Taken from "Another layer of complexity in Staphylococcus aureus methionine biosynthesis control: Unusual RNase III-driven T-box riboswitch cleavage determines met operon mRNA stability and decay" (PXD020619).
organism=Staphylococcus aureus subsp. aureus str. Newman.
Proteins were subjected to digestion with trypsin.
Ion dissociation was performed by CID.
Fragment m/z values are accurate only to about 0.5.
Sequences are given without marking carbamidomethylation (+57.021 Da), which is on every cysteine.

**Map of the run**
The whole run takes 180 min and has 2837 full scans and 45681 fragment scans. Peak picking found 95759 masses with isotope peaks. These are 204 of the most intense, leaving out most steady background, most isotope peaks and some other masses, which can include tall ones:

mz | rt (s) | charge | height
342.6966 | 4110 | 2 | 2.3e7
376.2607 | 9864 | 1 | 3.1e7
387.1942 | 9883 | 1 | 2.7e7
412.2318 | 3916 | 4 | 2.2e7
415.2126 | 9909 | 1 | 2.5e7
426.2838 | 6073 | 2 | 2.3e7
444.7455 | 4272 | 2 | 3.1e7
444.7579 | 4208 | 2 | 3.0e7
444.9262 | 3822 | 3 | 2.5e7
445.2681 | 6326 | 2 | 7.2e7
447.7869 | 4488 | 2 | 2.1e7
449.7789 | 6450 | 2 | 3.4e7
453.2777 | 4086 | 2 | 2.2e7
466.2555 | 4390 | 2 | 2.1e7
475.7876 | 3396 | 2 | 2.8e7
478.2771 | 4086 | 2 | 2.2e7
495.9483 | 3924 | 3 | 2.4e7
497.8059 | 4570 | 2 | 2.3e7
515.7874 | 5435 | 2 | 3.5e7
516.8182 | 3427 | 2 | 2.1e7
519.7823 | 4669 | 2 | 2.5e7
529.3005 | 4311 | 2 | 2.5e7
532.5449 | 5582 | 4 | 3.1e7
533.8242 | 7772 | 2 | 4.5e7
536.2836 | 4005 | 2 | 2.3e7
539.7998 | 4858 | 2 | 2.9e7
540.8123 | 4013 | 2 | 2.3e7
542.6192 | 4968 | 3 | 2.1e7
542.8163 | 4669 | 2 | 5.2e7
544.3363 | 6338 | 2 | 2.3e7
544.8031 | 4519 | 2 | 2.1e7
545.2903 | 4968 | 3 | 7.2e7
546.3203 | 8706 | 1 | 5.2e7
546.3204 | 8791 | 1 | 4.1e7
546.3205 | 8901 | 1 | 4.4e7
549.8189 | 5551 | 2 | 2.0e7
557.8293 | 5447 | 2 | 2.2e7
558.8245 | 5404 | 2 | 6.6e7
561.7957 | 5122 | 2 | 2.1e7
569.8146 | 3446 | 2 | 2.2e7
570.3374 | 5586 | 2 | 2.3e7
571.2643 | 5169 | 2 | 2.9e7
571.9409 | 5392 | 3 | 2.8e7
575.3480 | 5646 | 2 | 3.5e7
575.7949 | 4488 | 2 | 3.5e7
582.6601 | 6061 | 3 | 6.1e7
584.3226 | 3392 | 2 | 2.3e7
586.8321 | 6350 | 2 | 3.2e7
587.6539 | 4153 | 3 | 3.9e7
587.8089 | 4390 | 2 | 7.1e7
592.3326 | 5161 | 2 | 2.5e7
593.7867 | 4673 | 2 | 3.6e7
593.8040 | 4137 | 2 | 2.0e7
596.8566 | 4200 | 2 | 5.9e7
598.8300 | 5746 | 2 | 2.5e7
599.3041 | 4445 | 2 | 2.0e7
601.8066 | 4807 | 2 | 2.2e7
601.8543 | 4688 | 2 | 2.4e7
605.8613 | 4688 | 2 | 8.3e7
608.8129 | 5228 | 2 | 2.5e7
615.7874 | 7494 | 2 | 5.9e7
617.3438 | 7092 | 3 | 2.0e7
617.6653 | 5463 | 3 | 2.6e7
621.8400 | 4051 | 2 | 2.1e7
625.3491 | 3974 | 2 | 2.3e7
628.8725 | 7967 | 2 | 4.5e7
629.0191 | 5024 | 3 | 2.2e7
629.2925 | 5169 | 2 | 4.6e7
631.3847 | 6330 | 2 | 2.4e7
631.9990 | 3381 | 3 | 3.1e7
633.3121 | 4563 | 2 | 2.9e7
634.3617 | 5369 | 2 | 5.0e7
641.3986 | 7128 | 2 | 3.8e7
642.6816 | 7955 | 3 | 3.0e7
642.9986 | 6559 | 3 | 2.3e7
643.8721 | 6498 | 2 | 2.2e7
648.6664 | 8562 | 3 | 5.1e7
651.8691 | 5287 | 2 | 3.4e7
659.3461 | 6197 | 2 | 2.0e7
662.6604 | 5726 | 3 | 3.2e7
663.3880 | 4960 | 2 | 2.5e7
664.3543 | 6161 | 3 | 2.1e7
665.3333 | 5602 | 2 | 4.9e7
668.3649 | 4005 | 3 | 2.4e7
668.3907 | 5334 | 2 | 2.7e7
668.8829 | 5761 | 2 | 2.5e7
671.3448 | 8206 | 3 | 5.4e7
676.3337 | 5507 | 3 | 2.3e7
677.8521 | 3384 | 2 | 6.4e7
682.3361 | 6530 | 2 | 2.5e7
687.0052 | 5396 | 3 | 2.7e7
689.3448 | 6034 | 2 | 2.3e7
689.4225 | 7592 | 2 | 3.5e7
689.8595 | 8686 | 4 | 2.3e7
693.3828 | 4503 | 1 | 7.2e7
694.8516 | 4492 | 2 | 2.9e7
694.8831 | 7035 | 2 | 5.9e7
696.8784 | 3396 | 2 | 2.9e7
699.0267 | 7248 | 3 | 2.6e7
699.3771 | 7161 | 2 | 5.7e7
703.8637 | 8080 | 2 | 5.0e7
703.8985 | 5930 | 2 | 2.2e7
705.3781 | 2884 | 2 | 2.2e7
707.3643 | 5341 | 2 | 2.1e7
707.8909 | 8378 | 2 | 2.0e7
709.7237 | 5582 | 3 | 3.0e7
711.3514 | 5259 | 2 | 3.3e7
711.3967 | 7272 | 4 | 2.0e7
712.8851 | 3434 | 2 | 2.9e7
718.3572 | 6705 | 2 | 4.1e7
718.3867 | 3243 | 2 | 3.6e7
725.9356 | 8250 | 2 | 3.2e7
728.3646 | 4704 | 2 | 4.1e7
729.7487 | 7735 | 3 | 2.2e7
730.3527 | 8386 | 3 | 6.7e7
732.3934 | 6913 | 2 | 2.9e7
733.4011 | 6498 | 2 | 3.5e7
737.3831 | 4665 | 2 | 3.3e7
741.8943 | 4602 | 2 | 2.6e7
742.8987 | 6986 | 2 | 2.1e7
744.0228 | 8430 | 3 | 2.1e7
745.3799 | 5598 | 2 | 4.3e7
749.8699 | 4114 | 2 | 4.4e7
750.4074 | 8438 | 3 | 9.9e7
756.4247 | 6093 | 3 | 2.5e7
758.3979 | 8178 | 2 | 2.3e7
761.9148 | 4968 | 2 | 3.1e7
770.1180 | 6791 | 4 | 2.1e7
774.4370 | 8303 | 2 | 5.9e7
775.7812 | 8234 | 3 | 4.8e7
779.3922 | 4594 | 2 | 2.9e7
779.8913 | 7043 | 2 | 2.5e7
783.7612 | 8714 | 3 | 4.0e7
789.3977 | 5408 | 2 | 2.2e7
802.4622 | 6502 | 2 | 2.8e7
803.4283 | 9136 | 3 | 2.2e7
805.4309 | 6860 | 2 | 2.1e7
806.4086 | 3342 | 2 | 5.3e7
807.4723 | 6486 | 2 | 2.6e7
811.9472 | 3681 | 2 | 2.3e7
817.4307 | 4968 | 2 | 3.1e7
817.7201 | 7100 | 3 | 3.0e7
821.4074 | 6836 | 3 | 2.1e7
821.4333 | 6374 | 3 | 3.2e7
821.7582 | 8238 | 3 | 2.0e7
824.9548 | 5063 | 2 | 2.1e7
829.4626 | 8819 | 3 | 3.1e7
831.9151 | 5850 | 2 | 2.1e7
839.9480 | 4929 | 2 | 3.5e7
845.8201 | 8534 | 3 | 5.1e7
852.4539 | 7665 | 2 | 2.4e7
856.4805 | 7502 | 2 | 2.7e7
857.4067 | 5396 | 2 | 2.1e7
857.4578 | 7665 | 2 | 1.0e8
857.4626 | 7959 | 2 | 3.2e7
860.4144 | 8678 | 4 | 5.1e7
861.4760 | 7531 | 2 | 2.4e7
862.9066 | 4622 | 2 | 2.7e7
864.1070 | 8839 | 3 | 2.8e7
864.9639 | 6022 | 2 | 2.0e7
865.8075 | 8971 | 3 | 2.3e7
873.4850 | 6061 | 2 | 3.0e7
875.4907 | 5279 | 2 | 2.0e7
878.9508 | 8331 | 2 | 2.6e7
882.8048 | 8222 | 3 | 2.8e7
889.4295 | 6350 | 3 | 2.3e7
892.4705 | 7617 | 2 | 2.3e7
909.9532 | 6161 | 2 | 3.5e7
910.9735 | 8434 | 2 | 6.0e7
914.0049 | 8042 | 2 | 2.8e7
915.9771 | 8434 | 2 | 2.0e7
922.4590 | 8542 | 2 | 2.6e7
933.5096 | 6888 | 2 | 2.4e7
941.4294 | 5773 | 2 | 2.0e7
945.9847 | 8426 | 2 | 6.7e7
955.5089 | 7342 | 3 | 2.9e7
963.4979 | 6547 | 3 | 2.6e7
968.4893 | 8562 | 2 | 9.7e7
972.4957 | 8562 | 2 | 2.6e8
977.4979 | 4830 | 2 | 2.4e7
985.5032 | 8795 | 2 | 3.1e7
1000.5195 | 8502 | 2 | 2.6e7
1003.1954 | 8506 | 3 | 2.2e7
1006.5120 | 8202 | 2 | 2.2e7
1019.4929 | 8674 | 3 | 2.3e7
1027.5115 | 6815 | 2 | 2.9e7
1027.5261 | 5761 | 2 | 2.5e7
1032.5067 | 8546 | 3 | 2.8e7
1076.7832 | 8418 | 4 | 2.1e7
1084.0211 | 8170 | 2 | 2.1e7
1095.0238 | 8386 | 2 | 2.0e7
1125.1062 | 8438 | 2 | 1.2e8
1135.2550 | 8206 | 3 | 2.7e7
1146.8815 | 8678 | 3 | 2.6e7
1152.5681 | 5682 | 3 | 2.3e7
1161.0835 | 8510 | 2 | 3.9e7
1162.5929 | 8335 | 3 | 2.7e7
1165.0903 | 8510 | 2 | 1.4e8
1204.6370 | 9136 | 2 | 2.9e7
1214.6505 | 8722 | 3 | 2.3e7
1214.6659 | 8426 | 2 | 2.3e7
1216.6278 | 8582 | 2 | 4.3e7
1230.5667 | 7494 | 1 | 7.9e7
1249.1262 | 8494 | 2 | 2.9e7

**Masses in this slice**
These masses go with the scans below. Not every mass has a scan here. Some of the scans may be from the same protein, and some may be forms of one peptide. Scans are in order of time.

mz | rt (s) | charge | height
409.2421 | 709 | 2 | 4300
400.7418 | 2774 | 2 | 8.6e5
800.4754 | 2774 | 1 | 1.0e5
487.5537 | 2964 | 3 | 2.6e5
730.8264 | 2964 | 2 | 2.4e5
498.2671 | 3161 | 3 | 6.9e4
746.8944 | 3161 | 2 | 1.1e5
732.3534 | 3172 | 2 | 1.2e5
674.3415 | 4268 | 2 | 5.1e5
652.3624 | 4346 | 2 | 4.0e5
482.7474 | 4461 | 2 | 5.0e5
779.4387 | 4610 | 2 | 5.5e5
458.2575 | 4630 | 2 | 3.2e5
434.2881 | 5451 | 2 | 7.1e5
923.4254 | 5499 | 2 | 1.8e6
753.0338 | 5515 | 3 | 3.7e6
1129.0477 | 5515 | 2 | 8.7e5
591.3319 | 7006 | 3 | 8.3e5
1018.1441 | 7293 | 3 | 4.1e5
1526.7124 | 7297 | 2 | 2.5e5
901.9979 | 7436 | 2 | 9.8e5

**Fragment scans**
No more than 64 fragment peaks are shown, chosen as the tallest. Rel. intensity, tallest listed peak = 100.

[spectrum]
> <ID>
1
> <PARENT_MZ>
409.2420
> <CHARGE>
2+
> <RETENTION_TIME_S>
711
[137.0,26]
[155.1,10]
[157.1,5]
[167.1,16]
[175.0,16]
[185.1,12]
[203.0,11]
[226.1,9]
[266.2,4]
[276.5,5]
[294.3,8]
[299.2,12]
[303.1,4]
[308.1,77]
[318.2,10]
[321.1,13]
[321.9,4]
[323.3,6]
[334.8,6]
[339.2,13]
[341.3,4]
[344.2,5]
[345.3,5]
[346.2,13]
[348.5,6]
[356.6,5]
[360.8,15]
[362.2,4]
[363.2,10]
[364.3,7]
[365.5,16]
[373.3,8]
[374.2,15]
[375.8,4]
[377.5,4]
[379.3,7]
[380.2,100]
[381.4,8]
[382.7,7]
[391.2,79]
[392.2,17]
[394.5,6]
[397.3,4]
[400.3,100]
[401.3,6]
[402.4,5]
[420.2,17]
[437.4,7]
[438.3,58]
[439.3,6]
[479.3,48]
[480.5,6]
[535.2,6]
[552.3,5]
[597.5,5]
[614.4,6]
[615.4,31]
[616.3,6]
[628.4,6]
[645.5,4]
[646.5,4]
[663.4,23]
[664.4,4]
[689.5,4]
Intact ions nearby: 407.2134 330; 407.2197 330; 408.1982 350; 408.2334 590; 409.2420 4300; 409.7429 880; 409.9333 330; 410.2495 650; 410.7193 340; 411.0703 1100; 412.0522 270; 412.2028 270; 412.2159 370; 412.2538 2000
Sequence: SDK(+8.01)VPQK(+8.01)
How sure: almost certain, 99%
Source protein: Staphopain B (sspB, P0C1S6)
Peaks accounted for: y1 (155.1) | y3 (380.2) | y4 (479.3) | y5 (615.4) | y5++ (308.1) | b2 (203.0) | b3 (339.2) | b4 (438.3) | b5 (535.2) | b6 (663.4) | y2-NH3 (266.2) | y3-H2O (362.2) | y3-NH3 (363.2) | b2-H2O (185.1) | b3-H2O (321.1) | b4-H2O (420.2) | a2 (175.0) | precursor-H2O++ (400.3) | y3 13C (381.4) | b4 13C (439.3) | y4 13C (480.5) | y5 13C (616.3) | b6 13C (664.4)

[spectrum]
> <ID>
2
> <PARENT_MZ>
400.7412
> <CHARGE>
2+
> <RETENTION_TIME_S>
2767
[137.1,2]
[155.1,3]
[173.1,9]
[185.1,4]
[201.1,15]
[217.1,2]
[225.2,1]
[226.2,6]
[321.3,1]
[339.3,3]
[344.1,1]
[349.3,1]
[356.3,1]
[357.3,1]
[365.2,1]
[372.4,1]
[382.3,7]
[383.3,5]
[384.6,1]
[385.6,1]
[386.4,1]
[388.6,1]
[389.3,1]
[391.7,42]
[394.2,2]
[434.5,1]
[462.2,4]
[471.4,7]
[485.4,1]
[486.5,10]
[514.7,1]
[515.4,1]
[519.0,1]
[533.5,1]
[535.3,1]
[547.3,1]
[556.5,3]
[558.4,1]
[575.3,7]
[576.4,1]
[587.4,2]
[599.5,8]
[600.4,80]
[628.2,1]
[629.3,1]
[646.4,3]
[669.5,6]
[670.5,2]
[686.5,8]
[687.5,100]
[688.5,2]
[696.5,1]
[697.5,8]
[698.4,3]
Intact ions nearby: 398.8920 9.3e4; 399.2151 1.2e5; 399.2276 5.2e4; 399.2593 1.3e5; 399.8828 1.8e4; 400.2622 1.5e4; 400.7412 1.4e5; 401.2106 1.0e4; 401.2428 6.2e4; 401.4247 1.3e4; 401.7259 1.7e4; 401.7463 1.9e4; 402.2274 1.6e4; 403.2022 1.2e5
Sequence: ISNFIAK(+8.01)
How sure: almost certain, 99%
Source protein: Staphopain B (sspB, P0C1S6)
Peaks accounted for: y1 (155.1) | y2 (226.2) | y3 (339.3) | y4 (486.5) | y5 (600.4) | y6 (687.5) | b2 (201.1) | b4 (462.2) | b5 (575.3) | b6 (646.4) | y6-H2O (669.5) | a2 (173.1) | precursor-H2O++ (391.7) | b5 13C (576.4) | y6-H2O 13C (670.5) | y6 13C (688.5)

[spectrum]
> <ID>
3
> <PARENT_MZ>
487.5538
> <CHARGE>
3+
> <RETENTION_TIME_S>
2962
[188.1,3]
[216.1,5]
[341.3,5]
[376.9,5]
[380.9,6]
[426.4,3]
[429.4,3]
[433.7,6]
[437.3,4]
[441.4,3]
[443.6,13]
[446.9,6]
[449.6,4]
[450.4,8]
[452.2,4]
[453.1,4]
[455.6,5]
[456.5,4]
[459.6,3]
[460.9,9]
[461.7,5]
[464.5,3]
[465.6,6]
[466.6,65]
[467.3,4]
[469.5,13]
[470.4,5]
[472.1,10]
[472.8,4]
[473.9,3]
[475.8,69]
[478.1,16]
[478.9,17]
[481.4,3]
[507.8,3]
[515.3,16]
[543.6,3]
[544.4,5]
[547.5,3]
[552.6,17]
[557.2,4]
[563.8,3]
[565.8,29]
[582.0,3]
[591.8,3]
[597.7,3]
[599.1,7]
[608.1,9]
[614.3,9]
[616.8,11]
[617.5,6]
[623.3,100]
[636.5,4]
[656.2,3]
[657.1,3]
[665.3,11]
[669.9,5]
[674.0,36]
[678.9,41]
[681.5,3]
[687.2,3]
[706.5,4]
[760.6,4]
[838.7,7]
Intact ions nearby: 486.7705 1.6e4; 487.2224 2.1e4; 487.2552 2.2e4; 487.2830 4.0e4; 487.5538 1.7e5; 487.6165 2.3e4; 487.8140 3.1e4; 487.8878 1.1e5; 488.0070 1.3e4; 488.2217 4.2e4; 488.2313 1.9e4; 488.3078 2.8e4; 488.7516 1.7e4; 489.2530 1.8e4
Sequence: NTDTYNAHDIMR(+10.01)
How sure: almost certain, 99%
Source protein: Staphopain B (sspB, P0C1S6)
Peaks accounted for: y4 (544.4) | y7++ (433.7) | y8++ (515.3) | y9++ (565.8) | y10++ (623.3) | y11++ (674.0) | b2 (216.1) | y10-H2O++ (614.3) | b8-H2O++ (450.4) | a2 (188.1) | y11-NH3++ or y11-H2O++ (665.3)

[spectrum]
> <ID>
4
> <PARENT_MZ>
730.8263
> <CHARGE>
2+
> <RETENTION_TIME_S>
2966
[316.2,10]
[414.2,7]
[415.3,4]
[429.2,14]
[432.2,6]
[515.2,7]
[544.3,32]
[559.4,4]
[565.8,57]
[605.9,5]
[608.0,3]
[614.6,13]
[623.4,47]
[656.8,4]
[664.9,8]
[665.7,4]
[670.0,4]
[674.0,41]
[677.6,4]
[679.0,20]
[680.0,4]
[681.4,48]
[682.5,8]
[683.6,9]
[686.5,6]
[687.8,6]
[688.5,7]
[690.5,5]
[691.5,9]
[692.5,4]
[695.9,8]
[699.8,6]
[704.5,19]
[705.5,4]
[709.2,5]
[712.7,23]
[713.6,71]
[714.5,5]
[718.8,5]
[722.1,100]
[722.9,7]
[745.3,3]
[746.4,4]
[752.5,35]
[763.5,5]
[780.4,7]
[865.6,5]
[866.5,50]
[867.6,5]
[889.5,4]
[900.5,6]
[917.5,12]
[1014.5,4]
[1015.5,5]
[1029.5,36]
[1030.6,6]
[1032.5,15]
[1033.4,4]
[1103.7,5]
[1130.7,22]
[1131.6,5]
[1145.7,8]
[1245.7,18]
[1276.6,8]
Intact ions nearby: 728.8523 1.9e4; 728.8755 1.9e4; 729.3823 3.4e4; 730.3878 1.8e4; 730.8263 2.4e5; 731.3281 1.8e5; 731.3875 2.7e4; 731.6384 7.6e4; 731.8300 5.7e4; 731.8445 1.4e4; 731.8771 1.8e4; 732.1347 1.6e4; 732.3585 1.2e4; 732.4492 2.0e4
Same neutral mass as scan 3, at another charge and at about the same time. Recurring here: scan 3's y4, y9++, y10++ and y11++.
Sequence: NTDTYNAHDIMR(+10.01)
How sure: almost certain, 99%
Source protein: Staphopain B (sspB, P0C1S6)
Peaks accounted for: y2 (316.2) | y3 (429.2) | y4 (544.3) | y5 (681.4) | y6 (752.5) | y7 (866.5) | y8 (1029.5) | y9 (1130.7) | y9++ (565.8) | y10 (1245.7) | y10++ (623.4) | y11++ (674.0) | b4 (432.2) | b6 (709.2) | b7 (780.4) | b8 (917.5) | b9 (1032.5) | b10 (1145.7) | b11 (1276.6) | y10-H2O++ (614.6) | b4-H2O (414.2) | b7-NH3 (763.5) | b8-NH3 (900.5) | b9-H2O (1014.5) | b9-NH3 (1015.5) | a8 (889.5) | precursor-H2O++ (722.1) | y5 13C (682.5) | y7 13C (867.6) | y8 13C (1030.6) | b9 13C (1033.4) | y9 13C (1131.6)

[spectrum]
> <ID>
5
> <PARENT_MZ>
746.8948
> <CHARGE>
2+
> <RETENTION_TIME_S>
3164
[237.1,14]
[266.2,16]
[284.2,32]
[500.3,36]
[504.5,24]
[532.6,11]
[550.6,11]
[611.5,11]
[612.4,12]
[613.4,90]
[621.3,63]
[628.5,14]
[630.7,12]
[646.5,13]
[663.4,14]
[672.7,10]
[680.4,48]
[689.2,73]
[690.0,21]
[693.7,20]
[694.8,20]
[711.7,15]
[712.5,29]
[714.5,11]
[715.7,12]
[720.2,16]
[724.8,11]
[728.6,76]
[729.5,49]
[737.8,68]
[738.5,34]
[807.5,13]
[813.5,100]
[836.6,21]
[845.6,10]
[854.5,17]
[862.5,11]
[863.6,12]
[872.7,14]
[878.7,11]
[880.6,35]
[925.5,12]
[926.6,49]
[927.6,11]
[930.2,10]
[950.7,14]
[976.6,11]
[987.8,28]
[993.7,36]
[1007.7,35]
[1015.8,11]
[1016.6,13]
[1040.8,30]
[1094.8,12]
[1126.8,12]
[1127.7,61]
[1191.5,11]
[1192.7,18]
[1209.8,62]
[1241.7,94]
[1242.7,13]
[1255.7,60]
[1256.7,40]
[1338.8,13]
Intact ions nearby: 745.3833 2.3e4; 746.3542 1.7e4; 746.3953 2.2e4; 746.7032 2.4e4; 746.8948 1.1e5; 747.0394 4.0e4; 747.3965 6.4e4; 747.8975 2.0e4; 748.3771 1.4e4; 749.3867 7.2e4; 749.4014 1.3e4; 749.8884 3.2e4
Sequence: DK(+8.01)NSNITVLTDEK(+8.01)
How sure: almost certain, 99%
Source protein: Staphopain B (sspB, P0C1S6)
Peaks accounted for: y2 (284.2) | y4 (500.3) | y5 (613.4) | y6 (712.5) | y7 (813.5) | y8 (926.6) | y9 (1040.8) | y10 (1127.7) | y11 (1241.7) | y11++ (621.3) | b6 (680.4) | b8 (880.6) | b9 (993.7) | b11 (1209.8) | b12 (1338.8) | y2-H2O (266.2) | b6-NH3 (663.4) | b8-H2O (862.5) | b8-NH3 (863.6) | b9-NH3 (976.6) | b11-NH3 (1192.7) | precursor-H2O++ (737.8) | y8 13C (927.6) | y11 13C (1242.7)

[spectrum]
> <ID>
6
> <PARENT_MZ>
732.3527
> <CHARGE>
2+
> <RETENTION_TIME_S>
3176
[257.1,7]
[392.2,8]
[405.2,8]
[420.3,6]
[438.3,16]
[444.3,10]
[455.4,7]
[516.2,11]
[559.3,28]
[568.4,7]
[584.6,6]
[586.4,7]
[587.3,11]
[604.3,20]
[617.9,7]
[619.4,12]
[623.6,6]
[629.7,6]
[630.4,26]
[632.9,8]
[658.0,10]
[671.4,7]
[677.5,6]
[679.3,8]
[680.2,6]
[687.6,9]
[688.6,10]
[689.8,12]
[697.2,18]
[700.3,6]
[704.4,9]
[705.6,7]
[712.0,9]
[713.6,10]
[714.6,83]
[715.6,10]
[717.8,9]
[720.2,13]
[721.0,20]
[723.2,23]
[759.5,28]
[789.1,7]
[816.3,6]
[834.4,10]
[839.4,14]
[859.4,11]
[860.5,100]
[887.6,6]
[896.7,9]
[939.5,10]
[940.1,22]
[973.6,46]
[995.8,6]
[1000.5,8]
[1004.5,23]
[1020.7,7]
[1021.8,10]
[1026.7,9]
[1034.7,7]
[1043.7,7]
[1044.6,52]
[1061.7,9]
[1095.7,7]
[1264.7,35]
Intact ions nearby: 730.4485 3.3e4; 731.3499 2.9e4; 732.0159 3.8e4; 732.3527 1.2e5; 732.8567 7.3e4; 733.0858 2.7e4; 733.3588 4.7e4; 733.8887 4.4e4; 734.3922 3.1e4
Sequence: AQGYAITEADASTR(+10.01)
How sure: almost certain, 99%
Source protein: Isochorismatase family protein (NWMN_2544, A0A0H3KAV1)
Peaks accounted for: y4 (444.3) | y5 (559.3) | y6 (630.4) | y7 (759.5) | y8 (860.5) | y9 (973.6) | y10 (1044.6) | y12 (1264.7) | y12++ (632.9) | b3 (257.1) | b4 (420.3) | b8 (834.4) | b10 (1020.7) | b6-H2O (586.4) | b6-NH3 (587.3) | b8-H2O (816.3) | b9-H2O (887.6) | a4 (392.2) | a7 (677.5) | b6 or y11++ (604.3)

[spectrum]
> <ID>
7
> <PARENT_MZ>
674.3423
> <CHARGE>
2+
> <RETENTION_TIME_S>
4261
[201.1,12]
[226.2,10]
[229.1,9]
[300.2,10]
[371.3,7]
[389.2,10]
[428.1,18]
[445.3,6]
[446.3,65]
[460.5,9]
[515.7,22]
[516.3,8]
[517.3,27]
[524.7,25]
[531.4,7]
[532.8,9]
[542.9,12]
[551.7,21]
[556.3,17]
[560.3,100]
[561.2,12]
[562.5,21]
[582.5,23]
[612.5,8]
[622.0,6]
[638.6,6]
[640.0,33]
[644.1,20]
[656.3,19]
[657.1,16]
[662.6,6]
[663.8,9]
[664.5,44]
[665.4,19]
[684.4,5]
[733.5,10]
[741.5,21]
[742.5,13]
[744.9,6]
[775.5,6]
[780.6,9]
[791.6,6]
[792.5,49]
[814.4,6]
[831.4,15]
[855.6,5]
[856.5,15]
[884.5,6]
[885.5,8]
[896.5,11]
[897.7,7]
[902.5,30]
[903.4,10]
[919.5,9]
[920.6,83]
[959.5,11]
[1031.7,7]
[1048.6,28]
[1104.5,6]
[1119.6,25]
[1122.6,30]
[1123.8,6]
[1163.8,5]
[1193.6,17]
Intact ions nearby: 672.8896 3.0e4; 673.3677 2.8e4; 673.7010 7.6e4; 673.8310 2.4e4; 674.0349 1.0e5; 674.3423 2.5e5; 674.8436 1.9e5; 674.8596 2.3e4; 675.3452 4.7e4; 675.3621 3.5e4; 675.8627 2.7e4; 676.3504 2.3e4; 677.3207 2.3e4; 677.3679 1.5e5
Sequence: DLAQQQFAGYAK(+8.01)
How sure: almost certain, 99%
Source protein: Staphopain B (sspB, P0C1S6)
Peaks accounted for: y2 (226.2) | y3 (389.2) | y4 (446.3) | y5 (517.3) | y6 (664.5) | y7 (792.5) | y8 (920.6) | y9 (1048.6) | y10 (1119.6) | y10++ (560.3) | b2 (229.1) | b3 (300.2) | b5 (556.3) | b6 (684.4) | b7 (831.4) | b8 (902.5) | b9 (959.5) | b10 (1122.6) | b11 (1193.6) | y3-H2O (371.3) | y7-NH3 (775.5) | y9-NH3 (1031.7) | b7-NH3 (814.4) | b8-H2O (884.5) | b8-NH3 (885.5) | b10-H2O (1104.5) | a2 (201.1) | b8 13C (903.4)

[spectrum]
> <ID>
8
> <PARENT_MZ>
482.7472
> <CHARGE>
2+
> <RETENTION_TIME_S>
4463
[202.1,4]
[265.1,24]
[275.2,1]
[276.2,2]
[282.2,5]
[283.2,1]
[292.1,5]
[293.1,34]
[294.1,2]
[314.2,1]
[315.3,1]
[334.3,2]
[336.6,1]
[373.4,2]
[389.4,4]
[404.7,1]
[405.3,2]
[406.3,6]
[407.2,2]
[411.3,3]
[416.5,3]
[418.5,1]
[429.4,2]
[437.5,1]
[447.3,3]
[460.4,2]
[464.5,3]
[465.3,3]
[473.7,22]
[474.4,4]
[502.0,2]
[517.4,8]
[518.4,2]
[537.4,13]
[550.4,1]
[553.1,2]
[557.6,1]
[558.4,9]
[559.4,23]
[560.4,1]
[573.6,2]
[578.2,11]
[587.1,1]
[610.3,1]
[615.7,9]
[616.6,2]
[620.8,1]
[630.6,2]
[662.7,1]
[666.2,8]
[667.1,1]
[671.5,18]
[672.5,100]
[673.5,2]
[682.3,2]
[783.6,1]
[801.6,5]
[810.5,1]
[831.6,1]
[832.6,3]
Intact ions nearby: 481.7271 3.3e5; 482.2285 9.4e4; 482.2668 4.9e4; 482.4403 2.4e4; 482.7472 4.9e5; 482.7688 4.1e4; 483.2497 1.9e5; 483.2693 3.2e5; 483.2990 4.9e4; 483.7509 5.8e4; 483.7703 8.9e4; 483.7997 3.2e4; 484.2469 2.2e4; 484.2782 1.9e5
Sequence: YELGEAFK(+8.01)
How sure: almost certain, 99%
Source protein: Staphopain B (sspB, P0C1S6)
Peaks accounted for: y5 (559.4) | y6 (672.5) | y7 (801.6) | b2 (293.1) | b3 (406.3) | a2 (265.1) | precursor-H2O++ (473.7) | b3 13C (407.2) | y5 13C (560.4) | y6 13C (673.5)

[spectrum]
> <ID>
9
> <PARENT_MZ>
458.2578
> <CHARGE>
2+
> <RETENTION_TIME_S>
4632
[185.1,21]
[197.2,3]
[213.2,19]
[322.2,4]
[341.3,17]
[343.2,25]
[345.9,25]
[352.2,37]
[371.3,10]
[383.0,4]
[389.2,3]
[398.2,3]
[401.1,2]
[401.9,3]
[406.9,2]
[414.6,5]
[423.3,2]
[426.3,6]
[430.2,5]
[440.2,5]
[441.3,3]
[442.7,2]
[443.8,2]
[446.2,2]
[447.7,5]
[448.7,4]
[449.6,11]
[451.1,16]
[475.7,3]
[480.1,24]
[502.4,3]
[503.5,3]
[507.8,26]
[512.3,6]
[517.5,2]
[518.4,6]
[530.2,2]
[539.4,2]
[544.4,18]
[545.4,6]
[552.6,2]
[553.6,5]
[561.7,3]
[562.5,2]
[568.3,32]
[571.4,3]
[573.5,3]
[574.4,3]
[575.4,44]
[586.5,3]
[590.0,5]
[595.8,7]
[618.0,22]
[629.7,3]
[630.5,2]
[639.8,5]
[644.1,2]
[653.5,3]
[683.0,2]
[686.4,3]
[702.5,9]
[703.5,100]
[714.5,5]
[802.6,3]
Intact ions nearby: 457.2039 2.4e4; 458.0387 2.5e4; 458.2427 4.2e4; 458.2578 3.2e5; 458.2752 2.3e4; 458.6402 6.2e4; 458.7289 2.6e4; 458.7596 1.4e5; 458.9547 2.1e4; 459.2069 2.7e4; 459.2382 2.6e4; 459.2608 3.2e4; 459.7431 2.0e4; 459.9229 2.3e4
Sequence: LVQGFWR(+10.01)
How sure: almost certain, 99%
Source protein: Oxidoreductase (NWMN_0657, A0A0H3K7H1)
Peaks accounted for: y2 (371.3) | y3 (518.4) | y4 (575.4) | y5 (703.5) | y5++ (352.2) | y6 (802.6) | b2 (213.2) | b3 (341.3) | b5 (545.4) | y5-NH3 (686.4) | y1 or a2 (185.1) | precursor-H2O++ (449.6)

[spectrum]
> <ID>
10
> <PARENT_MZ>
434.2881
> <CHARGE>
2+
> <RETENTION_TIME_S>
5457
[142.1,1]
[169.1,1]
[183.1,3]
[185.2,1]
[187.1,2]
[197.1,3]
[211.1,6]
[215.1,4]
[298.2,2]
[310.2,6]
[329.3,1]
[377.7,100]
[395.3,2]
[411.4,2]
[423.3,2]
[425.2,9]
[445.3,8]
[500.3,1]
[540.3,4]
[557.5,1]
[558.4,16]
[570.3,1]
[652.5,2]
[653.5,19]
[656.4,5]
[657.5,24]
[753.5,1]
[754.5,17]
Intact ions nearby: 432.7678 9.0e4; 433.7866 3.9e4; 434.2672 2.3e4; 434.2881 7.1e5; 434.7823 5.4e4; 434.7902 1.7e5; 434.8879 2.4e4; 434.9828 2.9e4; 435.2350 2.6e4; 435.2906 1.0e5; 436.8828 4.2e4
Sequence: IPVIFIR(+10.01)
How sure: almost certain, 99%
Source protein: Isochorismatase family protein (NWMN_2544, A0A0H3KAV1)
Peaks accounted for: y1 (185.2) | y2 (298.2) | y3 (445.3) | y4 (558.4) | y5 (657.5) | y6 (754.5) | y6++ (377.7) | b2 (211.1) | b3 (310.2) | b4 (423.3) | y4-H2O (540.3) | a2 (183.1) | precursor-H2O++ (425.2)

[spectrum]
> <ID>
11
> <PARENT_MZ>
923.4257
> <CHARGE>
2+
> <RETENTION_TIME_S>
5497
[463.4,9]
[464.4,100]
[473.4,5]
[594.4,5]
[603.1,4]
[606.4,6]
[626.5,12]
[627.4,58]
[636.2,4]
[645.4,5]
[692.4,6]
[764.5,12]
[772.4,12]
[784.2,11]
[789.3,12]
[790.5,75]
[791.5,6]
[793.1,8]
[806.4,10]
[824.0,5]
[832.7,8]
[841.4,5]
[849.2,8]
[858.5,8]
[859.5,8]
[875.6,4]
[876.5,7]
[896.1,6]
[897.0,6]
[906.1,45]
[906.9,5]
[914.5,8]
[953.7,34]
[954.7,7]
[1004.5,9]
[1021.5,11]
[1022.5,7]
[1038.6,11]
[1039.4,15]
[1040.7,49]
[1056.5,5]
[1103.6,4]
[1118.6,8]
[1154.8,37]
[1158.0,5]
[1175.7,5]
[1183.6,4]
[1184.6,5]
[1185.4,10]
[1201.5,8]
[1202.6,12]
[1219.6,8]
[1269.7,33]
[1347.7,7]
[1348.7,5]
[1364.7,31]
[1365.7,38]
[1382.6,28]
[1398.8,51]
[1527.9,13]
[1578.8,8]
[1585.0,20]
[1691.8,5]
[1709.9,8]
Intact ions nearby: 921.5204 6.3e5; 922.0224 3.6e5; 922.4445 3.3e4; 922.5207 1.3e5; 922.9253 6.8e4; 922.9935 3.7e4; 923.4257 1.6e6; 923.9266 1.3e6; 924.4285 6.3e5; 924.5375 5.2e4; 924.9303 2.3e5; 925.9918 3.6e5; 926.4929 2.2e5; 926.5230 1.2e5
Sequence: FNGEEDNSYYYPVIK(+8.01)
How sure: almost certain, 99%
Source protein: Staphopain B (sspB, P0C1S6)
Peaks accounted for: y4 (464.4) | y5 (627.4) | y6 (790.5) | y7 (953.7) | y8 (1040.7) | y9 (1154.8) | y10 (1269.7) | y11 (1398.8) | y12 (1527.9) | y12++ (764.5) | y13 (1585.0) | y13++ (793.1) | b6 (692.4) | b7 (806.4) | b9 (1056.5) | b10 (1219.6) | b11 (1382.6) | b13 (1578.8) | b14 (1691.8) | y6-H2O (772.4) | y10-H2O++ (626.5) | y13-H2O++ (784.2) | b7-NH3 (789.3) | b8-H2O (875.6) | b8-NH3 (876.5) | b9-H2O (1038.6) | b9-NH3 (1039.4) | b10-H2O (1201.5) | b10-NH3 (1202.6) | b11-H2O (1364.7) | b11-NH3 (1365.7) | precursor-H2O++ (914.5) | y6 13C (791.5) | y7 13C (954.7)

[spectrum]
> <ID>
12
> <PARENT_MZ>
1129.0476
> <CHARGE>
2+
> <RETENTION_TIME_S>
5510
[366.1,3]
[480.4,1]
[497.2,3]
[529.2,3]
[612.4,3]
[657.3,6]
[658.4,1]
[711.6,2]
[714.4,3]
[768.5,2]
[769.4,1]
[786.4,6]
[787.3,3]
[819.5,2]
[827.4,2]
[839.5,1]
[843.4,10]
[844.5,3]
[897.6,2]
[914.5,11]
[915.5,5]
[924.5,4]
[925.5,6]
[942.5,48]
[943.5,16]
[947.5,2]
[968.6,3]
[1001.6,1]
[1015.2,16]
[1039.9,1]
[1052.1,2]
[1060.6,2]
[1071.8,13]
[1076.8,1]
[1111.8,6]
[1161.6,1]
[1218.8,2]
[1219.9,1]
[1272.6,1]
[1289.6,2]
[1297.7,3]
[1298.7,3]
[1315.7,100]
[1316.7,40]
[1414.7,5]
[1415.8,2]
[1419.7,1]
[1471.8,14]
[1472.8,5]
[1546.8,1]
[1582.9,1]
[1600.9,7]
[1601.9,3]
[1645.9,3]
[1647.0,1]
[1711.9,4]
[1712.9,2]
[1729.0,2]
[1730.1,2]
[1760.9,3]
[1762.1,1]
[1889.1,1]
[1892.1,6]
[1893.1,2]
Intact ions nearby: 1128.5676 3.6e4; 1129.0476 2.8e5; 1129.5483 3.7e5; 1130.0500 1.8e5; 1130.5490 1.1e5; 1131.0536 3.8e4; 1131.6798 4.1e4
Sequence: DIHYQEGVPSYEQVDQLTK(+8.01)
How sure: almost certain, 99%
Source protein: a variant or close relative of Staphopain B (sspB, P0C1S6)
Peaks accounted for: y5 (612.4) | y7 (839.5) | y8 (968.6) | y10 (1218.8) | y11 (1315.7) | y12 (1414.7) | y13 (1471.8) | y14 (1600.9) | y15 (1729.0) | y16 (1892.1) | y17++ (1015.2) | y18++ (1071.8) | b4 (529.2) | b5 (657.3) | b6 (786.4) | b7 (843.4) | b8 (942.5) | b13 (1546.8) | b14 (1645.9) | b15 (1760.9) | y11-H2O (1297.7) | y11-NH3 (1298.7) | y14-H2O (1582.9) | y15-NH3 (1711.9) | b8-H2O (924.5) | b8-NH3 (925.5) | b11-NH3 (1272.6) | a8 (914.5) | b5 13C (658.4) | b6 13C (787.3) | b7 13C (844.5) | b8 13C (943.5) | y10 13C (1219.9) | y11 13C (1316.7) | y12 13C (1415.8) | y13 13C (1472.8) | y14 13C (1601.9) | b14 13C (1647.0) | y15-NH3 13C (1712.9) | y15 13C (1730.1) | y16 13C (1893.1)

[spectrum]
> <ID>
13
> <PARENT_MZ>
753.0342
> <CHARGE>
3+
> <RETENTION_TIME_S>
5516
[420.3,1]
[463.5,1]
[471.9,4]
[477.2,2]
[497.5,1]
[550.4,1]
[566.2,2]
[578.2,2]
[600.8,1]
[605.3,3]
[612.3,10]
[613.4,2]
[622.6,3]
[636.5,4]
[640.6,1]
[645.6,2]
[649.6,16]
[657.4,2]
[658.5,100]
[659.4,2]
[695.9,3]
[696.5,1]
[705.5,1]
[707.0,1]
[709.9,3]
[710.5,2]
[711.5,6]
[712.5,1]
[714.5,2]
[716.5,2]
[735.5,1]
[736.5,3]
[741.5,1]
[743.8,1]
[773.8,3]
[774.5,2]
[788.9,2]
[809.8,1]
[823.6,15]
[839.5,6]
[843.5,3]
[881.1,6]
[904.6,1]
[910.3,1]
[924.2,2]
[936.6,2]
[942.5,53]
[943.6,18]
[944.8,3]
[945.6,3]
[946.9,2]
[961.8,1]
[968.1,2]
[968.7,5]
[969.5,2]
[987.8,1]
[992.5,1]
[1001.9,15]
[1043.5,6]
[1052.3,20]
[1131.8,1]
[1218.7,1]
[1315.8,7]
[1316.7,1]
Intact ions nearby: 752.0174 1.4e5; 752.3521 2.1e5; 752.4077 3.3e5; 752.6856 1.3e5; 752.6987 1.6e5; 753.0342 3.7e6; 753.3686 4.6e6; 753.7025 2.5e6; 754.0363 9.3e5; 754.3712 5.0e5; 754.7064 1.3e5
Same neutral mass as scan 12, in a different charge state and at about the same time. The peaks in common include that scan's b7, b8, y5, y7, y8 and y11.
Sequence: DIHYQEGVPSYEQVDQLTK(+8.01)
How sure: almost certain, 99%
Source protein: a variant or close relative of Staphopain B (sspB, P0C1S6)
Peaks accounted for: y5 (612.3) | y6 (711.5) | y7 (839.5) | y8 (968.7) | y11 (1315.8) | y11++ (658.5) | y13++ (736.5) | b7 (843.5) | b8 (942.5) | b8++ (471.9) | b11++ (645.6) | b12++ (709.9) | b13++ (773.8) | b14++ (823.6) | b15++ (881.1) | b17++ (1001.9) | b18++ (1052.3) | y11-H2O++ (649.6) | b11-H2O++ (636.5) | y5 13C (613.4) | y6 13C (712.5) | b8 13C (943.6) | y8 13C (969.5) | y11 13C (1316.7)

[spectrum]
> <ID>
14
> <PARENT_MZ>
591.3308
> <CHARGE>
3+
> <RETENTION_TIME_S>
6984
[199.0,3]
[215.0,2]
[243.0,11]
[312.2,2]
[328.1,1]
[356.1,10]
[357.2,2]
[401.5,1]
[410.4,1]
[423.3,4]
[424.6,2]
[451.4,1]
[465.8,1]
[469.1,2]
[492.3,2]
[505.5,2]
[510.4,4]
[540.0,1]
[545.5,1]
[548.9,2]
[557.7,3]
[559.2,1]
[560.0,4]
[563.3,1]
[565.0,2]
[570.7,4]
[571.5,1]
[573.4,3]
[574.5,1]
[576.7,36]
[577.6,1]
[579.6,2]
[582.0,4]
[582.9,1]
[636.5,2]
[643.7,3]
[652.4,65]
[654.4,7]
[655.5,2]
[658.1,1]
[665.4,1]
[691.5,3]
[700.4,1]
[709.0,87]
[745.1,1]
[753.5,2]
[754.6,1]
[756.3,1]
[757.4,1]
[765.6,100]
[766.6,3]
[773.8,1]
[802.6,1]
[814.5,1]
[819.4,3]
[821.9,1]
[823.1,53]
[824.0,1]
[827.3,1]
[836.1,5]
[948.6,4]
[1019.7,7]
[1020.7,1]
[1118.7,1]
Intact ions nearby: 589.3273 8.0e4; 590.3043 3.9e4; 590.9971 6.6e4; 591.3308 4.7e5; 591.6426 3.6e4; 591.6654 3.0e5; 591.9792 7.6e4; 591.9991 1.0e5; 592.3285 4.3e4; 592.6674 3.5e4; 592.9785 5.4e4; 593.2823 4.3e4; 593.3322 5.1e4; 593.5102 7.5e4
Sequence: no confident match

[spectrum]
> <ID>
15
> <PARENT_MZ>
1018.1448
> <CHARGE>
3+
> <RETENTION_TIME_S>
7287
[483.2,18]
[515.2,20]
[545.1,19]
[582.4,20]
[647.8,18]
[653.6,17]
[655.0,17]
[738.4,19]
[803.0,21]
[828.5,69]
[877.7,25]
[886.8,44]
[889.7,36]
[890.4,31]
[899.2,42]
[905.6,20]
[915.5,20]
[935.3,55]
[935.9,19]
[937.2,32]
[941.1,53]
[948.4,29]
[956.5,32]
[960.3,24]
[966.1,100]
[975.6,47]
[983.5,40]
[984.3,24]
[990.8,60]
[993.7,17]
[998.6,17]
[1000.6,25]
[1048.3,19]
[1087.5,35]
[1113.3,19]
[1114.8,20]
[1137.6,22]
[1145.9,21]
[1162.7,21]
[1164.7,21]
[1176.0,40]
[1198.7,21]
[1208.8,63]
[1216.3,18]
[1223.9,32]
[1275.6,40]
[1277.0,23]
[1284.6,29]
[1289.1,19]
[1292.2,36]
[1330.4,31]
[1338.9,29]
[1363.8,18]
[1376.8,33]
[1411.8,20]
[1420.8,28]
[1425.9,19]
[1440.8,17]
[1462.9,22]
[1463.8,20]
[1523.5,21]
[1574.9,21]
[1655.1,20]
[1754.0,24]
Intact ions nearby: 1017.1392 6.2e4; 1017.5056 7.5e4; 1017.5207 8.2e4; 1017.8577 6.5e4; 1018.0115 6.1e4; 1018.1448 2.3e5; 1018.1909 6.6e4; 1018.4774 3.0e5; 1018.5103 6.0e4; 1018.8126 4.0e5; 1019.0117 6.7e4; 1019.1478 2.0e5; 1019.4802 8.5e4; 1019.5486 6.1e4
Sequence: TLYPEVSEQDLPNCATFPNQMIEYGK(+8.01)
How sure: about even, 55%
Runners-up: something else (about even, 45%)
Source protein: Staphopain B (sspB, P0C1S6), if the peptide is right
Peaks accounted for: y9 (1087.5) | y15++ (889.7) | y20++ (1176.0) | b10 (1162.7) | b17++ (983.5) | b25-H2O++ (1440.8) | b11 or b22++ (1275.6)

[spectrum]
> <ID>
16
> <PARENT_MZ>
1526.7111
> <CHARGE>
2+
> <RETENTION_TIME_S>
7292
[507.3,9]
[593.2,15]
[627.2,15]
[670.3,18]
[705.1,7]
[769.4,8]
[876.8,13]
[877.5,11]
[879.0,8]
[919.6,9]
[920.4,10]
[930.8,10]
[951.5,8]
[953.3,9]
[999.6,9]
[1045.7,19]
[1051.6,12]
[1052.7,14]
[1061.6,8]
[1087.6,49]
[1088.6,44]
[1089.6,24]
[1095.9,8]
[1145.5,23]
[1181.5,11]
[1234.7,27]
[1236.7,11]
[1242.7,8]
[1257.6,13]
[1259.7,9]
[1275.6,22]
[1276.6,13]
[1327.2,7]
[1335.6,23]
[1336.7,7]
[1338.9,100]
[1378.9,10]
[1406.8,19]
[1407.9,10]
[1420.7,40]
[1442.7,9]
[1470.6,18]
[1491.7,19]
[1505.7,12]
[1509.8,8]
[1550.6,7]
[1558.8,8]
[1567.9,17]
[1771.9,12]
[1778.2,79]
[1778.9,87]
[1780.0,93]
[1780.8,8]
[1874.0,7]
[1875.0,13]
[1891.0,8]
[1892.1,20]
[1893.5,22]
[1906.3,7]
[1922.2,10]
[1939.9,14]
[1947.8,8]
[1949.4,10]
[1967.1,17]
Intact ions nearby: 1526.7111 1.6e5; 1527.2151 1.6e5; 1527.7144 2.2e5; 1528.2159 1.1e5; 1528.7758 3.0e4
Sequence: TLYPEVSEQDLPNCATFPNQMIEYGK(+8.01)
How sure: highly likely, 90%
Source protein: Staphopain B (sspB, P0C1S6)
Peaks accounted for: y9 (1087.6) | y10 (1234.7) | y12 (1406.8) | y16 (1891.0) | b8 (919.6) | b11 (1275.6) | y16-NH3 (1874.0) | b10-NH3 (1145.5) | b11-H2O (1257.6) | b11 13C (1276.6) | y12 13C (1407.9)

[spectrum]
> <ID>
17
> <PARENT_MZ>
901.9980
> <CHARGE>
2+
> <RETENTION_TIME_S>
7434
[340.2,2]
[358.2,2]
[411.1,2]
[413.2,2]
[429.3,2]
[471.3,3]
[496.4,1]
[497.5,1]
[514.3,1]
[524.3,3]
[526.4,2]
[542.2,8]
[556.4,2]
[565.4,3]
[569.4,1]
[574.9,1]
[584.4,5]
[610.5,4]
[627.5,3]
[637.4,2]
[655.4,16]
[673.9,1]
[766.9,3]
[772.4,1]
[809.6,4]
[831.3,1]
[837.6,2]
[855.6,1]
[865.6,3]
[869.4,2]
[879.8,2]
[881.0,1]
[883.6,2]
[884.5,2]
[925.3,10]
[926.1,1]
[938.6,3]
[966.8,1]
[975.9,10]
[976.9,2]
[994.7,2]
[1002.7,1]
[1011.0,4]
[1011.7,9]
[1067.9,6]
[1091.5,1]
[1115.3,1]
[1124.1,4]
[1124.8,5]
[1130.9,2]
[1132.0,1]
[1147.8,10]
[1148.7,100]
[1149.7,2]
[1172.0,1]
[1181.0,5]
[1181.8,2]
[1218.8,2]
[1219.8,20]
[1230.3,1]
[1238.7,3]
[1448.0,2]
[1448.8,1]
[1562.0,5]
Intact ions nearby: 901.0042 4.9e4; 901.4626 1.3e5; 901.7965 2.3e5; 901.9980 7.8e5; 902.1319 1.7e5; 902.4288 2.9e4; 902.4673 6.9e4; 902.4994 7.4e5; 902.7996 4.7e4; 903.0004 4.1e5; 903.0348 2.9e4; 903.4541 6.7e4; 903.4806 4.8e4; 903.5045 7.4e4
Sequence: ILEDLAPLEDEPIISK(+8.01)
How sure: almost certain, 99%
Source protein: Isochorismatase family protein (NWMN_2544, A0A0H3KAV1)
Peaks accounted for: y5 (565.4) | y7 (809.6) | y8 (938.6) | y10 (1148.7) | y11 (1219.8) | y11++ (610.5) | b4 (471.3) | b5 (584.4) | b6 (655.4) | b8 (865.6) | b11 (1238.7) | b14 (1562.0) | b6-H2O (637.4) | a6 (627.5) | y10 13C (1149.7)

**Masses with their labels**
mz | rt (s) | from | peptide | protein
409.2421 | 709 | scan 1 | SDK(+8.01)VPQK(+8.01) | sspB
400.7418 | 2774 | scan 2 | ISNFIAK(+8.01) | sspB
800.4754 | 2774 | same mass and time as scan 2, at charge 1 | ISNFIAK(+8.01) | sspB
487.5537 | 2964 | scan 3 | NTDTYNAHDIMR(+10.01) | sspB
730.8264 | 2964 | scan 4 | NTDTYNAHDIMR(+10.01) | sspB
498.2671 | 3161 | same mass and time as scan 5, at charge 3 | DK(+8.01)NSNITVLTDEK(+8.01) | sspB
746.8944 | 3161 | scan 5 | DK(+8.01)NSNITVLTDEK(+8.01) | sspB
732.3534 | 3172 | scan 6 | AQGYAITEADASTR(+10.01) | Isochorismatase family protein (A0A0H3KAV1)
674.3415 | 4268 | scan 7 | DLAQQQFAGYAK(+8.01) | sspB
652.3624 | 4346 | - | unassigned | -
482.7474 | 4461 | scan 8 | YELGEAFK(+8.01) | sspB
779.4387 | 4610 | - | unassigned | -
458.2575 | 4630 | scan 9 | LVQGFWR(+10.01) | Oxidoreductase (A0A0H3K7H1)
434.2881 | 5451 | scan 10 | IPVIFIR(+10.01) | Isochorismatase family protein (A0A0H3KAV1)
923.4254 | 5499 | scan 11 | FNGEEDNSYYYPVIK(+8.01) | sspB
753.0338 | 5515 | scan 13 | DIHYQEGVPSYEQVDQLTK(+8.01) | a variant or close relative of sspB
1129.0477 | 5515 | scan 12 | DIHYQEGVPSYEQVDQLTK(+8.01) | a variant or close relative of sspB
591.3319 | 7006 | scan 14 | unassigned | -
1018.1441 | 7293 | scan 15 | TLYPEVSEQDLPNCATFPNQMIEYGK(+8.01) (uncertain) | sspB, if the peptide is right
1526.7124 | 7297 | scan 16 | TLYPEVSEQDLPNCATFPNQMIEYGK(+8.01) | sspB
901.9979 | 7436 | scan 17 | ILEDLAPLEDEPIISK(+8.01) | Isochorismatase family protein (A0A0H3KAV1)

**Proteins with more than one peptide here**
- Scans 1, 2, 3, 4, 5, 7, 8, 11, 12, 13 and 16: 9 peptides of Staphopain B (sspB, P0C1S6) or of its close relatives. Scan 15 may belong here too.
- Scans 6, 10 and 17: 3 peptides of Isochorismatase family protein (NWMN_2544, A0A0H3KAV1). These scans cover residues 42-48 and 70-99 of its 186 residues.